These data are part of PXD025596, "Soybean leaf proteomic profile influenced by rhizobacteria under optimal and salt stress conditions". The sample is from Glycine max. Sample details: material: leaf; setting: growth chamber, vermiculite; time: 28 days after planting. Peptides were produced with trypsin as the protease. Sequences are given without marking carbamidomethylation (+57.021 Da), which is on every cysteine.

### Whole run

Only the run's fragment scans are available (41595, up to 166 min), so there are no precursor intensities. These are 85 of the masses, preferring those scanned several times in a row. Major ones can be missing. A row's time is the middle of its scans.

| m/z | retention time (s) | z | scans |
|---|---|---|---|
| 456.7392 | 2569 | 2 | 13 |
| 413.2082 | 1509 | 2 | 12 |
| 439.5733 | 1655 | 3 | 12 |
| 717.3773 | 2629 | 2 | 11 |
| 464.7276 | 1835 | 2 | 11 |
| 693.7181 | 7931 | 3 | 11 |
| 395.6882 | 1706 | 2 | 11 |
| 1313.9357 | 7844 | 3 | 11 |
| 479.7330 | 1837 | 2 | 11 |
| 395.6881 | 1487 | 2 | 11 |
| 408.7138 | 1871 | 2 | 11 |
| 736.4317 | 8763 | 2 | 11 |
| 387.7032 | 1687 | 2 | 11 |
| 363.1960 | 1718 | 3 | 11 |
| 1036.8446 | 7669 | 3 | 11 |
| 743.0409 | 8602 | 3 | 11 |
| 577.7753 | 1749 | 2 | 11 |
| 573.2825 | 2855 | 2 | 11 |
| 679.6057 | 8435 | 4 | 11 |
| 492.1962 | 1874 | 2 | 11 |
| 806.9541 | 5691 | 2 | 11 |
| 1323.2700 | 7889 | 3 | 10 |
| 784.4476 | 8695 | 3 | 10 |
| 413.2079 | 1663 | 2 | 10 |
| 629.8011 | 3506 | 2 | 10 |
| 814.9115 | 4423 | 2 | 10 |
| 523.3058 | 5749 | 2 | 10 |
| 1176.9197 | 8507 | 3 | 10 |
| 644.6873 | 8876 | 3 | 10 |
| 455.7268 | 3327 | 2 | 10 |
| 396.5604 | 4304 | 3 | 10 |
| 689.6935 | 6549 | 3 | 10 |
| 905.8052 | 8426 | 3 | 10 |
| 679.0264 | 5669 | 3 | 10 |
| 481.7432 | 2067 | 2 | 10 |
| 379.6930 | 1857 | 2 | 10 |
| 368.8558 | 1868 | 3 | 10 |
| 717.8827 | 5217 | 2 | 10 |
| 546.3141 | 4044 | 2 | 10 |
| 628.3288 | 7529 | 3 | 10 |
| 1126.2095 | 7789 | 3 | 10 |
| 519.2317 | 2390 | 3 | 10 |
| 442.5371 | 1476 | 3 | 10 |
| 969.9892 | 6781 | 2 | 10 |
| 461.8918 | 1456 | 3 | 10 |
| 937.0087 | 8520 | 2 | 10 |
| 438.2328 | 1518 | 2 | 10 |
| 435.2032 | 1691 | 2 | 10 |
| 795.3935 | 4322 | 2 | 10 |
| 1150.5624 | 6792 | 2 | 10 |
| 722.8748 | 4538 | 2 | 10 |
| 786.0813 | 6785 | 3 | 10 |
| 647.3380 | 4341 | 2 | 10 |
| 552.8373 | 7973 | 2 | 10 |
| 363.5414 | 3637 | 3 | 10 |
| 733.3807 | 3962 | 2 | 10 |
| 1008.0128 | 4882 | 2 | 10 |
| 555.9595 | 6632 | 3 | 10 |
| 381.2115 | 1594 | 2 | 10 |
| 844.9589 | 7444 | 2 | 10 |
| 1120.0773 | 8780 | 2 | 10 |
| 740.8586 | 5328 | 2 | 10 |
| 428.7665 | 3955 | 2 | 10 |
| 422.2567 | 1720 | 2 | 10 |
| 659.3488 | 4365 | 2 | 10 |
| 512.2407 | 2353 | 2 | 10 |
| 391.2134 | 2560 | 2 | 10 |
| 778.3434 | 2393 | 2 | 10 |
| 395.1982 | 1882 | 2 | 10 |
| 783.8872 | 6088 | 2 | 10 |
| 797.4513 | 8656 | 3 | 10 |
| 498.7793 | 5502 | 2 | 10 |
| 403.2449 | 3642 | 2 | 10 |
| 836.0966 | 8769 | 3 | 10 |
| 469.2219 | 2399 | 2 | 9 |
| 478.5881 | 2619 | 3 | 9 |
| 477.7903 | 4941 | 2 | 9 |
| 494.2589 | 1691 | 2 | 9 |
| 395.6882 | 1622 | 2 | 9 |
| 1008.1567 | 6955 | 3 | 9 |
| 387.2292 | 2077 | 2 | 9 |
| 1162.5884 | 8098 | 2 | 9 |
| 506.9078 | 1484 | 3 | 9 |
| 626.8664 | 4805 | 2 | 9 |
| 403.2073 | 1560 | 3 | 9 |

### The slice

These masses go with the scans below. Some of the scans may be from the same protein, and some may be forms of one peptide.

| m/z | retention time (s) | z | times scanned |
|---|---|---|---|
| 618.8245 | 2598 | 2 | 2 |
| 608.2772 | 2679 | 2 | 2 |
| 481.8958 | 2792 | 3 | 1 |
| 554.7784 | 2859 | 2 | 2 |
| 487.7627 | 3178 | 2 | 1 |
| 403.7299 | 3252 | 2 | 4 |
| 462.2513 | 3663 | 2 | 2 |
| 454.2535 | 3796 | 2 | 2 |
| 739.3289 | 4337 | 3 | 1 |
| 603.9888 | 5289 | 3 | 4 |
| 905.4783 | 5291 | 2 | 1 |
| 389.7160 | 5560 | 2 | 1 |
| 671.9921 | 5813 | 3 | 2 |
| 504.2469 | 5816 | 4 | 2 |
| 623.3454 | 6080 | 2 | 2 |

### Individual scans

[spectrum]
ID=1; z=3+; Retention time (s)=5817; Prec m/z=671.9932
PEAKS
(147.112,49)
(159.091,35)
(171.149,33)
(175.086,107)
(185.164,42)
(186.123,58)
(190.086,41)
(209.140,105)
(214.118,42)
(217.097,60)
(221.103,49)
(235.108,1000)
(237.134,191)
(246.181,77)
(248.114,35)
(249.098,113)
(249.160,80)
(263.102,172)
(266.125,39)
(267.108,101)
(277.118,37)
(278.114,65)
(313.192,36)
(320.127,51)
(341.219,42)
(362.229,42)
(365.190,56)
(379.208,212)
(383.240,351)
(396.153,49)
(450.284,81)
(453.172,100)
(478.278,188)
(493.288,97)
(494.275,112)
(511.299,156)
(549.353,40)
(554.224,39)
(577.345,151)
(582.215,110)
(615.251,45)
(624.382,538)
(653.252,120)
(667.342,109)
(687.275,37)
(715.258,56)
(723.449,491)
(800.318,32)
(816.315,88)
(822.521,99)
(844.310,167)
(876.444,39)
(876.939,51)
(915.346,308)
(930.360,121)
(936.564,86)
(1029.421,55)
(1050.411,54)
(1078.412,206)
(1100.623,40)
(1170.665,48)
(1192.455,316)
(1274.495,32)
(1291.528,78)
Labelled peaks:
y(1)	147.11
y(2)	246.18
y(3)	383.24
y(4)	511.30
y(5)	624.38
y(6)	723.45
y(6)^2	362.23
y(7)	822.52
y(8)	936.56
y(10)	1170.67
y(15)^2	876.44
b(2)	263.10
b(3)	320.13
b(7)	844.31
b(8)	915.35
b(9)	1078.41
b(10)	1192.46
b(11)	1291.53
y(4)-H2O	493.29
y(4)-NH3	494.28
b(11)-NH3	1274.50
a(2)	235.11
a(7)	816.32
a(9)	1050.41
internal-NV-CO	186.12
internal-HV-CO	209.14
internal-NV	214.12
internal-HV	237.13
internal-EH-H2O	249.10
internal-QH	266.13
internal-EH	267.11
internal-YN	278.11
internal-VLQ	341.22
internal-QHV	365.19
internal-LQH	379.21
internal-EEH	396.15
internal-GEEH	453.17
internal-VLQH	478.28
y(15)^2 13C	876.94
Interpretation: DFGEEHEAYNVVLQHVK
Confidence: near certain
Protein: 40S ribosomal protein S12 (LOC100500093, A0A0R0G3G4)

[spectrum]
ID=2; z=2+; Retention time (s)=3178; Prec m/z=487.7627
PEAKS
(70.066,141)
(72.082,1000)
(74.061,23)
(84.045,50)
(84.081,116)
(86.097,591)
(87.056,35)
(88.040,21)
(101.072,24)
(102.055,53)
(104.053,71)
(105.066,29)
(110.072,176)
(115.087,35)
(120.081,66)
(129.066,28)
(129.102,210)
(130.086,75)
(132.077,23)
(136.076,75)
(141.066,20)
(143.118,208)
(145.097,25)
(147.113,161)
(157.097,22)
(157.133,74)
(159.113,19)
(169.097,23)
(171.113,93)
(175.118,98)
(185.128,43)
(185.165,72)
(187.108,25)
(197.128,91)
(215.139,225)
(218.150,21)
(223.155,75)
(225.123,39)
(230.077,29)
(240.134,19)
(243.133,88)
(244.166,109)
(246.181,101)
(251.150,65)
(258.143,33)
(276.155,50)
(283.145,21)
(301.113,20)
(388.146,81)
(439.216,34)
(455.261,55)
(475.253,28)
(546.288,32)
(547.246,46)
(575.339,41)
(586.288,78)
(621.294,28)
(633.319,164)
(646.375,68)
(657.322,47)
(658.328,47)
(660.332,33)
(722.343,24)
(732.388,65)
Labelled peaks:
y(1)	147.11
y(2)	246.18
y(4)	475.25
y(5)	546.29
y(6)	633.32
y(7)	732.39
b(2)	243.13
y(1)-H2O	129.10
y(1)-NH3	130.09
b(2)-H2O	225.12
a(1)	102.06
a(2)	215.14
internal-VS-CO	159.11
internal-VS-H2O	169.10
internal-VS	187.11
internal-ND	230.08
internal-VSA-H2O	240.13
internal-VSA	258.14
internal-AND	301.11
internal-SAND	388.15
V immonium	72.08
E-H2O immonium	84.05
K-NH3 immonium	84.08
L/I immonium	86.10
N immonium	87.06
D immonium	88.04
Interpretation: ELVSANDVK
Confidence: near certain
Protein: WBb98N11.3 protein (WBb98N11.3, I1JIK5)

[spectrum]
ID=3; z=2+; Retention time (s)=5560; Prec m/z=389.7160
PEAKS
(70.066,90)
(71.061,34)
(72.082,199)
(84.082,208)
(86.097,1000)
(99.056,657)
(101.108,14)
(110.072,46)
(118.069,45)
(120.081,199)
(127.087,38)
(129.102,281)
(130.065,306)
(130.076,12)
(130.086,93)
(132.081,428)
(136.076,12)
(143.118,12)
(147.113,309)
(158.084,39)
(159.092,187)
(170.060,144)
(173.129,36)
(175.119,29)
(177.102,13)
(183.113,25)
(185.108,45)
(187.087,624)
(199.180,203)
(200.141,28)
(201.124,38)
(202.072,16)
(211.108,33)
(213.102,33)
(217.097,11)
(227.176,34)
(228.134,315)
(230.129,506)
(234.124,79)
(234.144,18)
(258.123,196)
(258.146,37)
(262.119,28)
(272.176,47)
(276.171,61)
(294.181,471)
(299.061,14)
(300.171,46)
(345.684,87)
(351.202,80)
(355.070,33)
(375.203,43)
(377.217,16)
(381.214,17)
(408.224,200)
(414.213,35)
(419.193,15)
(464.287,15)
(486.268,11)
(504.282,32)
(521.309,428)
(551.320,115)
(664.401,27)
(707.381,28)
Labelled peaks:
y(1)	147.11
y(2)	294.18
y(4)	464.29
y(5)	521.31
b(2)	258.12
b(4)	414.21
y(1)-H2O	129.10
y(1)-NH3	130.09
y(2)-H2O	276.17
y(5)-NH3	504.28
y(6)-NH3^2	345.68
a(2)	230.13
internal-GVA	228.13
internal-GVAF	375.20
V immonium	72.08
K-NH3 immonium	84.08
K immonium	101.11
F immonium	120.08
W immonium	159.09
Interpretation: AWGVAFK
Confidence: near certain
Protein: Uncharacterized protein (LOC100816970, I1LJ64)

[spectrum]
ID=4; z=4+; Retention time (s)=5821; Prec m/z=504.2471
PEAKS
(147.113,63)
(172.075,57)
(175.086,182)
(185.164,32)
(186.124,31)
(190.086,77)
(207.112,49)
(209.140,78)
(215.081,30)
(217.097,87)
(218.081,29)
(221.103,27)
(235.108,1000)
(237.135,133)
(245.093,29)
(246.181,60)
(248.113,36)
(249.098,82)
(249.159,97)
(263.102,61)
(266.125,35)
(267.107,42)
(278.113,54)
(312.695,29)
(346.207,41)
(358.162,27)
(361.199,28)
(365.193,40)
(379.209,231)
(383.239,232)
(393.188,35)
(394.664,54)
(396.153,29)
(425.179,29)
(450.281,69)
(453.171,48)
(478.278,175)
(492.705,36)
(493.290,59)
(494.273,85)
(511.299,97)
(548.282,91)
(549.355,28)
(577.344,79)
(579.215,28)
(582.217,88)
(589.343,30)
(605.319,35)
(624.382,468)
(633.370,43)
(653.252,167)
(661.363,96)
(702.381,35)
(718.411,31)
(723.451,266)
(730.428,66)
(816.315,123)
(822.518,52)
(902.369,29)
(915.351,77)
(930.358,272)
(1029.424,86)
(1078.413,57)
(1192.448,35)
The same neutral mass as scan 1, in a different charge state and at about the same time. Recurring here: scan 1's b(10), y(1), y(2), y(3), y(4), y(5), y(6) and y(7).
Labelled peaks:
y(1)	147.11
y(2)	246.18
y(3)	383.24
y(4)	511.30
y(5)	624.38
y(5)^2	312.70
y(6)	723.45
y(7)	822.52
b(2)	263.10
b(8)	915.35
b(9)	1078.41
b(10)	1192.45
y(4)-H2O	493.29
y(4)-NH3	494.27
b(2)-H2O	245.09
a(2)	235.11
internal-HV-CO	209.14
internal-HV	237.14
internal-EH-H2O	249.10
internal-QH	266.13
internal-EH	267.11
internal-YN	278.11
internal-QHV	365.19
internal-LQH	379.21
internal-EEH	396.15
internal-GEEH	453.17
internal-VLQH	478.28
Interpretation: DFGEEHEAYNVVLQHVK
Confidence: near certain
Protein: 40S ribosomal protein S12 (LOC100500093, A0A0R0G3G4)
Looks chimeric with: IRDYLFNELAQK (3+), giving y(3) 346.21, b(4) 548.28, b(5) 661.36, y(6) 702.38

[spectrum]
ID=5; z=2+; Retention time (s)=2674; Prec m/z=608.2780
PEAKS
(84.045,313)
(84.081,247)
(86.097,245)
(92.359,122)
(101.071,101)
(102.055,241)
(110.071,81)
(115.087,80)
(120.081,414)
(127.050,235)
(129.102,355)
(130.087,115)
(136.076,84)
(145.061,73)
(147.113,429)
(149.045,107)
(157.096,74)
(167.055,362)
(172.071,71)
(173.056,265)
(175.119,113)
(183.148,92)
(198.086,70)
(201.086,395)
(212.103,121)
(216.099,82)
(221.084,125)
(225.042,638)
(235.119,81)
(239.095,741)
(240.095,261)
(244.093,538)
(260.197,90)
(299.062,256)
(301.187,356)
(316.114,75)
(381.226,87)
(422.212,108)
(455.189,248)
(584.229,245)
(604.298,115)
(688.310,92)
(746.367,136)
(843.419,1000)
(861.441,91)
Labelled peaks:
y(1)	147.11
y(2)	260.20
y(6)	746.37
y(7)	843.42
y(7)^2	422.21
b(2)	173.06
b(3)	244.09
b(6)	584.23
y(1)-H2O	129.10
y(1)-NH3	130.09
a(2)	145.06
a(3)	216.10
internal-DAE	316.11
internal-PNQD	455.19
E-H2O immonium	84.05
K-NH3 immonium	84.08
L/I immonium	86.10
Q immonium	101.07
E immonium	102.06
Interpretation: GDAEPNQDELK
Confidence: near certain
Protein: Stress-induced protein SAM22 (PR-10, P26987)

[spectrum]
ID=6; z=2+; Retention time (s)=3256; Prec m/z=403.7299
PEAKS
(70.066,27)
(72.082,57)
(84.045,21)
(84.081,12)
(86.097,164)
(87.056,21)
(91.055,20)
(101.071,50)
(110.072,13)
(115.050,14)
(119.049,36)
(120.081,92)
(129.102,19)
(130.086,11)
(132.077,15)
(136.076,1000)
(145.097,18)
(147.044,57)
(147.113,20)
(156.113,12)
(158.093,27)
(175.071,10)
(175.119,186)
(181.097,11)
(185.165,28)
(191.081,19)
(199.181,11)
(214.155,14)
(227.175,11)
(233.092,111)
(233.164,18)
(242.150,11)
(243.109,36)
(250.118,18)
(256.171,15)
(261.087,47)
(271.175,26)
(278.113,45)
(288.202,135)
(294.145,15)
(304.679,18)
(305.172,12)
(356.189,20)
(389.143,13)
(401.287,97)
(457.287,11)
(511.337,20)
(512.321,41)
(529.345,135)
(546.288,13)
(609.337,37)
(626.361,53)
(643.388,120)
Labelled peaks: none made
Interpretation: none found

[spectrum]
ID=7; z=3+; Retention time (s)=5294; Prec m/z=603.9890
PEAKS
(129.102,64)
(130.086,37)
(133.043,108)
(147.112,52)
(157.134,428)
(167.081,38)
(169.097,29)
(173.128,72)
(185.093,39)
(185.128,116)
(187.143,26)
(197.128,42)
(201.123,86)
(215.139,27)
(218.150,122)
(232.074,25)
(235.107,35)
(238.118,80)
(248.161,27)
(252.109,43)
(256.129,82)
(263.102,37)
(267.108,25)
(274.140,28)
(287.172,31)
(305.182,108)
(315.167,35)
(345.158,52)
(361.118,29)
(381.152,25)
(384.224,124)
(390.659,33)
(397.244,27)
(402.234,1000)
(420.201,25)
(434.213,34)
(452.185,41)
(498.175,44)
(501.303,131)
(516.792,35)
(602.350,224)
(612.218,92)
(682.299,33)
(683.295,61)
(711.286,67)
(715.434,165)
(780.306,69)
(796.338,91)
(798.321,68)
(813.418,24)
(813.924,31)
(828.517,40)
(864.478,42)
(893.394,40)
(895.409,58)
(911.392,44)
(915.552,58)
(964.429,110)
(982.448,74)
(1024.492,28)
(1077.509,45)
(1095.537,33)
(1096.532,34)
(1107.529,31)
Labelled peaks:
y(1)	147.11
y(2)	218.15
y(3)	305.18
y(4)	402.23
y(5)	501.30
y(6)	602.35
y(7)	715.43
y(8)	828.52
y(9)	915.55
y(15)^2	813.42
b(2)	185.13
b(3)	345.16
b(6)	682.30
b(7)	796.34
b(8)	895.41
b(9)	982.45
y(1)-H2O	129.10
y(1)-NH3	130.09
y(2)-NH3	201.12
y(3)-H2O	287.17
y(4)-H2O	384.22
b(9)-H2O	964.43
b(10)-H2O	1077.51
a(2)	157.13
internal-PS-H2O	167.08
internal-PS	185.09
internal-LT-CO	187.14
internal-VP	197.13
internal-LT	215.14
internal-CA	232.07
internal-PSA-H2O	238.12
internal-HN	252.11
internal-PSA	256.13
internal-EH	267.11
internal-CAE	361.12
internal-EHN	381.15
internal-CAEH	498.18
C(cam) immonium	133.04
y(15)^2 13C	813.92
Interpretation: ALCAEHNVSLLTVPSAK
Confidence: near certain
Protein: 40S ribosomal protein S12 (LOC100500093, A0A0R0G3G4)

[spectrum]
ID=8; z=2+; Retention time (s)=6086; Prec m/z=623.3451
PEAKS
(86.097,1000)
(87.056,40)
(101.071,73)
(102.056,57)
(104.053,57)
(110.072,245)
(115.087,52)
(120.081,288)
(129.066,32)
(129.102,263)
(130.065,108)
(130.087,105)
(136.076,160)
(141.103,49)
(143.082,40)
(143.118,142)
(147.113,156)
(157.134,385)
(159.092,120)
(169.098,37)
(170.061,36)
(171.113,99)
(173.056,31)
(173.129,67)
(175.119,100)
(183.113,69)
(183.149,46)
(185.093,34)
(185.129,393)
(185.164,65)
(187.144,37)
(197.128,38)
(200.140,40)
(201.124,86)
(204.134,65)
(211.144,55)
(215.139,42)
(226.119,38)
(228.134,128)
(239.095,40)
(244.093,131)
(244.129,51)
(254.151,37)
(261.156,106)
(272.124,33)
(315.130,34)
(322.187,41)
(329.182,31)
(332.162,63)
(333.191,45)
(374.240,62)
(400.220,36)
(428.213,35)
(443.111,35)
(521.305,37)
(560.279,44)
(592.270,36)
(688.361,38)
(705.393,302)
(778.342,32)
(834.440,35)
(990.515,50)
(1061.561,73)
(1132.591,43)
Labelled peaks:
y(1)	147.11
y(2)	261.16
y(3)	374.24
y(4)	521.31
y(6)	705.39
y(9)	990.52
y(10)	1061.56
y(11)	1132.59
b(2)	185.13
b(5)	428.21
y(1)-H2O	129.10
y(1)-NH3	130.09
y(2)-NH3	244.13
y(6)-NH3	688.36
a(2)	157.13
a(5)	400.22
internal-AG-CO	101.07
internal-AA-CO	115.09
internal-AG	129.07
internal-AA	143.08
internal-GD	173.06
internal-LP-CO	183.15
internal-PS	185.09
internal-LN-CO	200.14
internal-LP	211.14
internal-LN	228.13
internal-AGD	244.09
internal-AAGD	315.13
internal-PSF	332.16
L/I immonium	86.10
N immonium	87.06
F immonium	120.08
Interpretation: LAAGDLPSFLNK
Confidence: near certain
Protein: Glycosyltransferase (LOC100787483, I1MP01)

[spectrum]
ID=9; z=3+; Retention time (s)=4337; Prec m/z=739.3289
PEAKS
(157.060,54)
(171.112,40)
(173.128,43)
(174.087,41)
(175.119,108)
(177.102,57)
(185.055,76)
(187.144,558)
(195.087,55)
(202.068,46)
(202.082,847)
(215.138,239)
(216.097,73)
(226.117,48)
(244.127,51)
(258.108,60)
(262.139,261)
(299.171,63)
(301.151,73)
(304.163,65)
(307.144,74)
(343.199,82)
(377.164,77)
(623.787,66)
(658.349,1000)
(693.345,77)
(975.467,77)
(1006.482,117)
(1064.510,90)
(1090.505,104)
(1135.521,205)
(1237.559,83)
Labelled peaks:
y(1)	175.12
y(2)	304.16
y(5)	658.35
y(8)	975.47
y(9)	1090.51
y(10)	1237.56
b(2)	202.08
b(3)	301.15
b(2)-NH3	185.06
a(2)	174.09
internal-VSG-H2O	226.12
internal-VSG	244.13
Interpretation: SNVSGFGSDQFDTTDPKEER
Confidence: very likely
Protein: WBb98N11.3 protein (WBb98N11.3, I1JIK5)
Looks chimeric with: TLQETWDKVDDK (2+), giving b(2) 215.14, y(2) 262.14, b(3) 343.20, y(3) 377.16, y(8) 1006.48, y(9) 1135.52

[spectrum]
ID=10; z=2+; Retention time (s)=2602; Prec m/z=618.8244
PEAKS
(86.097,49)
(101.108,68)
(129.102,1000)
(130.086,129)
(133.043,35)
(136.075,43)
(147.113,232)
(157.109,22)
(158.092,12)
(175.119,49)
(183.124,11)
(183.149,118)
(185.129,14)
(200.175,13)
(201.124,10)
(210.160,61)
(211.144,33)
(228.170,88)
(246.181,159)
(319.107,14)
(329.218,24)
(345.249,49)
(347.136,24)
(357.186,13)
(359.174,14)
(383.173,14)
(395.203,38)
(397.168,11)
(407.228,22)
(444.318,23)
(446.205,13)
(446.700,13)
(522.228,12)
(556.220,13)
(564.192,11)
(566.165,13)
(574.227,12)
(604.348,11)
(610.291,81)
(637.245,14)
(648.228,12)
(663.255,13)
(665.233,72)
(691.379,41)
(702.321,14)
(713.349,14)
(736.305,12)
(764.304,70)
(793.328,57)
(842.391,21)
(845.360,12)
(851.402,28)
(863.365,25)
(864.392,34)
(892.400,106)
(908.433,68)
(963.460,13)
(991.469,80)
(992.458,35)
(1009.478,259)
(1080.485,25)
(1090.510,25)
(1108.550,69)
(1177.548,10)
Labelled peaks:
y(1)	147.11
y(2)	246.18
y(3)	345.25
y(4)	444.32
y(5)	604.35
y(6)	691.38
y(7)	851.40
y(8)	908.43
y(9)	1009.48
y(10)	1108.55
b(2)	228.17
b(3)	329.22
b(7)	793.33
b(7)^2	397.17
b(8)	892.40
b(8)^2	446.70
b(9)	991.47
y(1)-H2O	129.10
y(1)-NH3	130.09
y(8)-NH3^2	446.21
y(9)-NH3	992.46
b(2)-H2O	210.16
b(2)-NH3	211.14
a(1)	101.11
a(2)	200.18
internal-VT	201.12
internal-TGC	319.11
internal-SCV	347.14
internal-CVV	359.17
C(cam) immonium	133.04
Interpretation: KVTGCSCVVVK
Confidence: near certain
Protein: 40S ribosomal protein S12 (LOC100500093, A0A0R0G3G4)

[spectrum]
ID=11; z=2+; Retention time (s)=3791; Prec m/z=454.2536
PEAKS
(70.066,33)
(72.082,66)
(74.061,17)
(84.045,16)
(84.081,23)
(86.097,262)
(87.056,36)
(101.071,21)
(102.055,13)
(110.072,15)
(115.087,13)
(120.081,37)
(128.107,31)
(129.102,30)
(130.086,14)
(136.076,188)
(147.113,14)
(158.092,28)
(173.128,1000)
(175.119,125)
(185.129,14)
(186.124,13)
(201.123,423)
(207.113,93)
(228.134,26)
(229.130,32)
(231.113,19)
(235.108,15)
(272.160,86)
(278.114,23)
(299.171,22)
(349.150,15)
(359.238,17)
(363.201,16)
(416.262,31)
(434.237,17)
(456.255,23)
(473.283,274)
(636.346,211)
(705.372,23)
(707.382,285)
Labelled peaks:
y(1)	175.12
y(3)	359.24
y(4)	416.26
y(5)	473.28
y(6)	636.35
y(7)	707.38
b(2)	201.12
b(3)	272.16
y(1)-NH3	158.09
y(2)-NH3	229.13
y(5)-NH3	456.26
a(2)	173.13
internal-LA	185.13
internal-AY-CO	207.11
internal-GGL	228.13
internal-AY	235.11
internal-YGG	278.11
internal-GGLA	299.17
internal-AYGG	349.15
L/I immonium	86.10
Y immonium	136.08
Interpretation: SLAYGGLAR
Confidence: near certain
Protein: 40S ribosomal protein S12 (LOC100500093, A0A0R0G3G4)

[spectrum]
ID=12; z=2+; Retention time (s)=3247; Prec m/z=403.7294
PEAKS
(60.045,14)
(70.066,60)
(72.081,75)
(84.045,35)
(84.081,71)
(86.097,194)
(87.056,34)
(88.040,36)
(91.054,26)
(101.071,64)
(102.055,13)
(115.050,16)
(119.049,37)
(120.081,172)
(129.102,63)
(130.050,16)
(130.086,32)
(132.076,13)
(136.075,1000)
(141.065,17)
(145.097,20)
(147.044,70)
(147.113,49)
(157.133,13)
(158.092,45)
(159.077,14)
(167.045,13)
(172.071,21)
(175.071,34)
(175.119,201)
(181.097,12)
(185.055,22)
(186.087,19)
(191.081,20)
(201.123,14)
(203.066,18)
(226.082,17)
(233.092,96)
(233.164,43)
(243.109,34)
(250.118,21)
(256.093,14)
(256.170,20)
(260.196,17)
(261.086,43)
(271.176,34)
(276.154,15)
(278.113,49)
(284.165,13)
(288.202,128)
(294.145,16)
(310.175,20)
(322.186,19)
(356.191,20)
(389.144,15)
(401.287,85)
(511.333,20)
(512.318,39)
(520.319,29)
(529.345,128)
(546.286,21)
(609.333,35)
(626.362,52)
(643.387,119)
Labelled peaks: none made
Interpretation: no reliable match

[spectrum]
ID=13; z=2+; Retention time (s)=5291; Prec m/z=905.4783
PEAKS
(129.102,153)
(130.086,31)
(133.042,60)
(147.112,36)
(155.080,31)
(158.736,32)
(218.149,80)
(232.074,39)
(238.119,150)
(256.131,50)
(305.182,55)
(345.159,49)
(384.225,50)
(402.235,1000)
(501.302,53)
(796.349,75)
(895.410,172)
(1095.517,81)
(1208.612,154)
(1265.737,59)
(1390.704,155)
Same neutral mass as scan 7, in a different charge state and at about the same time. Recurring here: scan 7's b(3), b(7), b(8), y(1), y(2), y(3), y(4) and y(5).
Labelled peaks:
y(1)	147.11
y(2)	218.15
y(3)	305.18
y(4)	402.24
y(5)	501.30
y(12)	1265.74
b(3)	345.16
b(7)	796.35
b(8)	895.41
b(10)	1095.52
b(11)	1208.61
y(1)-H2O	129.10
y(1)-NH3	130.09
y(4)-H2O	384.23
b(13)-H2O	1390.70
internal-CA	232.07
internal-PSA-H2O	238.12
internal-PSA	256.13
C(cam) immonium	133.04
Interpretation: ALCAEHNVSLLTVPSAK
Confidence: near certain
Protein: 40S ribosomal protein S12 (LOC100500093, A0A0R0G3G4)

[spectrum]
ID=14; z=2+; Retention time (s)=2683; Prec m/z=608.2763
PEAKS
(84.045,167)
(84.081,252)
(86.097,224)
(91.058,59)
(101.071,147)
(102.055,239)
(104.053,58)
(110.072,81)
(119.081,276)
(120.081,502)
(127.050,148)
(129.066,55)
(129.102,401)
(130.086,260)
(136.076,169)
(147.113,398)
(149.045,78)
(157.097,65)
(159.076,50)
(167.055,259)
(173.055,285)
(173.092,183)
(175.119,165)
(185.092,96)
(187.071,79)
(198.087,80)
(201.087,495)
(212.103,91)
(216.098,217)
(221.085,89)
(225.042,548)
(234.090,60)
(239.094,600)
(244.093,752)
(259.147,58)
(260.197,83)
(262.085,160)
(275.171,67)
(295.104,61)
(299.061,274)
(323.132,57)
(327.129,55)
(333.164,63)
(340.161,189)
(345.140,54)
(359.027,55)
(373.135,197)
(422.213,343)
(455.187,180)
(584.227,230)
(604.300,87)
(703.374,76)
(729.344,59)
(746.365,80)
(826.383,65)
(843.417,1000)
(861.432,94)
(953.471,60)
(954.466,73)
The same precursor as scan 5 and at about the same time. Recurring here: that scan's b(2), b(3), b(6), y(1), y(2), y(6), y(7) and y(7)^2.
Labelled peaks:
y(1)	147.11
y(2)	260.20
y(6)	746.37
y(7)	843.42
y(7)^2	422.21
b(2)	173.06
b(3)	244.09
b(4)	373.14
b(6)	584.23
y(1)-H2O	129.10
y(1)-NH3	130.09
y(6)-NH3	729.34
y(7)-NH3	826.38
a(3)	216.10
a(4)	345.14
internal-PNQ	340.16
internal-PNQD	455.19
E-H2O immonium	84.05
K-NH3 immonium	84.08
L/I immonium	86.10
Q immonium	101.07
E immonium	102.06
Interpretation: GDAEPNQDELK
Confidence: near certain
Protein: Stress-induced protein SAM22 (PR-10, P26987)

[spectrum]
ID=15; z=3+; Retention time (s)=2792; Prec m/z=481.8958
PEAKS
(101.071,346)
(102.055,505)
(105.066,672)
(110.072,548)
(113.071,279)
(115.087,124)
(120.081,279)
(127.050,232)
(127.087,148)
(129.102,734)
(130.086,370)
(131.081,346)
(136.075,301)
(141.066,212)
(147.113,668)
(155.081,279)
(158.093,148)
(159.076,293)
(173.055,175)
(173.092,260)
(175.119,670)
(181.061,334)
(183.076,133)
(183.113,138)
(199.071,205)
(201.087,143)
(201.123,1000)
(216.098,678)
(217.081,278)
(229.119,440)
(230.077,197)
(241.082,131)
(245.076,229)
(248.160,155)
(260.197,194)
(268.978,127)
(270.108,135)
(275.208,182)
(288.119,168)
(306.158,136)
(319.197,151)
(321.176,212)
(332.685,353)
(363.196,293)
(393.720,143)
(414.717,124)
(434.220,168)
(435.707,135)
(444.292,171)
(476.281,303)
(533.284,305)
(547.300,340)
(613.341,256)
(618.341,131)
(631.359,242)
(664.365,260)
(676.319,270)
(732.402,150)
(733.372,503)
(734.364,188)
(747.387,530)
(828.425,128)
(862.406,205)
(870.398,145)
Labelled peaks:
y(1)	175.12
y(3)	363.20
y(4)	476.28
y(5)	613.34
y(7)	828.43
y(7)^2	414.72
b(2)	229.12
y(1)-NH3	158.09
a(2)	201.12
E immonium	102.06
H immonium	110.07
Interpretation: LDEEENTHISTR
Confidence: near certain
Protein: non-specific serine/threonine protein kinase (C6FF81)

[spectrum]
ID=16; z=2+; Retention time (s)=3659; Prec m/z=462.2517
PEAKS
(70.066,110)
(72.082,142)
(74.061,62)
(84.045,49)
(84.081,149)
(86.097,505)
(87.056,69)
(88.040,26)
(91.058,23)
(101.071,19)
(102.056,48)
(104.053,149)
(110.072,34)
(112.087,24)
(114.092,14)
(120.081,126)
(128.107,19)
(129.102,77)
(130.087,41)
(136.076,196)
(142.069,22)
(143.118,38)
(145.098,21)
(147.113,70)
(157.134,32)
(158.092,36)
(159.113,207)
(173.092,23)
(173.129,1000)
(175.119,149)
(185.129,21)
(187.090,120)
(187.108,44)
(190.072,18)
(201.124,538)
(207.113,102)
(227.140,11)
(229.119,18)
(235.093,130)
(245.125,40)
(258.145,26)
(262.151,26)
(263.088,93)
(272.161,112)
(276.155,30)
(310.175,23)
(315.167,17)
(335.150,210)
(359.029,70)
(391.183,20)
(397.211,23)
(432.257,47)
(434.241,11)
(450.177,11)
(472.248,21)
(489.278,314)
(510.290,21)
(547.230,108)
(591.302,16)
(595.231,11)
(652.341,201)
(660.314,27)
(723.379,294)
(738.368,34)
Labelled peaks:
y(1)	175.12
y(2)	262.15
y(4)	432.26
y(5)	489.28
y(6)	652.34
y(7)	723.38
b(2)	201.12
b(3)	272.16
y(1)-NH3	158.09
y(2)-NH3	245.13
y(5)-NH3	472.25
a(2)	173.13
internal-LA-CO	157.13
internal-LA	185.13
internal-GLS	258.15
internal-GGLS	315.17
L/I immonium	86.10
R-NH3 immonium	112.09
Y immonium	136.08
Interpretation: SLAYGGLSR
Confidence: near certain
Protein: a variant or close relative of 40S ribosomal protein S12 (LOC100500093, A0A0R0G3G4)

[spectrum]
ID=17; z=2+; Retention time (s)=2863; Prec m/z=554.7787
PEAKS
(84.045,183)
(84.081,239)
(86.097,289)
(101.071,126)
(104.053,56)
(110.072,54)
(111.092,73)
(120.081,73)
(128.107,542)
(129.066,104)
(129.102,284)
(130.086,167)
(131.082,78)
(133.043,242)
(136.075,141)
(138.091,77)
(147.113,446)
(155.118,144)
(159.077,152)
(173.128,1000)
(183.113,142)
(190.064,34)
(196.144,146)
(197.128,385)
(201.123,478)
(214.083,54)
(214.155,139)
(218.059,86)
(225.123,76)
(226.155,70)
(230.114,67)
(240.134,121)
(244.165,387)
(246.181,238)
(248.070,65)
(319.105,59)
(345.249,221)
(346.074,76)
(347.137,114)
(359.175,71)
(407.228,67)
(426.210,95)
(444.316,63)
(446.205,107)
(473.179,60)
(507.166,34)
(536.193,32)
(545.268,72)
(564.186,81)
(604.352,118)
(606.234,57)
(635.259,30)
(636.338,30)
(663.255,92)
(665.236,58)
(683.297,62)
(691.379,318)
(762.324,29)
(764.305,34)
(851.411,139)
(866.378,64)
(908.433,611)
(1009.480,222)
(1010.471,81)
Compared with scan 10, this peptide measures about 128.09 Da lighter. The peaks in common include scan 10's y(2), y(3), y(4), y(5), y(6), y(7), y(8) and y(9). Shifted by that mass: that scan's b(3) to 201.12 (b(2) here), b(7) to 665.24 (b(6) here), b(8) to 764.31 (b(7) here).
Labelled peaks:
y(1)	147.11
y(2)	246.18
y(3)	345.25
y(4)	444.32
y(5)	604.35
y(6)	691.38
y(7)	851.41
y(7)^2	426.21
y(8)	908.43
y(9)	1009.48
b(2)	201.12
b(6)	665.24
b(7)	764.31
y(1)-H2O	129.10
y(1)-NH3	130.09
y(8)-NH3^2	446.21
b(2)-H2O	183.11
b(3)-H2O	240.13
a(2)	173.13
internal-TG-CO	131.08
internal-TG	159.08
internal-GC-CO	190.06
internal-GC	218.06
internal-CS	248.07
internal-TGC	319.11
internal-SCV	347.14
internal-CVV	359.18
internal-CSCV	507.17
K-NH3 immonium	84.08
C(cam) immonium	133.04
Interpretation: VTGCSCVVVK
Confidence: near certain
Protein: 40S ribosomal protein S12 (LOC100500093, A0A0R0G3G4)

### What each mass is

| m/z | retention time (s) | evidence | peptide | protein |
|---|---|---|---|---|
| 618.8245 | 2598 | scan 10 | KVTGCSCVVVK | 40S ribosomal protein S12 (A0A0R0G3G4) |
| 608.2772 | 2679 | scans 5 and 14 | GDAEPNQDELK | PR-10 |
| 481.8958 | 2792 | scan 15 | LDEEENTHISTR | non-specific serine/threonine protein kinase (C6FF81) |
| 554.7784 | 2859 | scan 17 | VTGCSCVVVK | 40S ribosomal protein S12 (A0A0R0G3G4) |
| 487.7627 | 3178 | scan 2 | ELVSANDVK | WBb98N11.3 |
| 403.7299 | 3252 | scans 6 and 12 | no label | - |
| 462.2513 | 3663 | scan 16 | SLAYGGLSR | a variant or close relative of 40S ribosomal protein S12 (A0A0R0G3G4) |
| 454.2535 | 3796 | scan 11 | SLAYGGLAR | 40S ribosomal protein S12 (A0A0R0G3G4) |
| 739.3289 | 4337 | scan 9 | SNVSGFGSDQFDTTDPKEER | WBb98N11.3 |
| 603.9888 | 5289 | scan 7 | ALCAEHNVSLLTVPSAK | 40S ribosomal protein S12 (A0A0R0G3G4) |
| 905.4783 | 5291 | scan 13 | ALCAEHNVSLLTVPSAK | 40S ribosomal protein S12 (A0A0R0G3G4) |
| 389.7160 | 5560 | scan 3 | AWGVAFK | Uncharacterized protein (I1LJ64) |
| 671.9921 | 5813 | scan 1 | DFGEEHEAYNVVLQHVK | 40S ribosomal protein S12 (A0A0R0G3G4) |
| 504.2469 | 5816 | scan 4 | DFGEEHEAYNVVLQHVK | 40S ribosomal protein S12 (A0A0R0G3G4) |
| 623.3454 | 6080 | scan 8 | LAAGDLPSFLNK | Glycosyltransferase (I1MP01) |

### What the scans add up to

- Scans 1, 4, 7, 10, 11, 13, 16 and 17: 6 peptides of 40S ribosomal protein S12 (LOC100500093, A0A0R0G3G4) or of its close relatives.
- Scans 2 and 9: 2 peptides of WBb98N11.3 protein (WBb98N11.3, I1JIK5). These scans cover residues 171-190 and 571-579 of its 588 residues.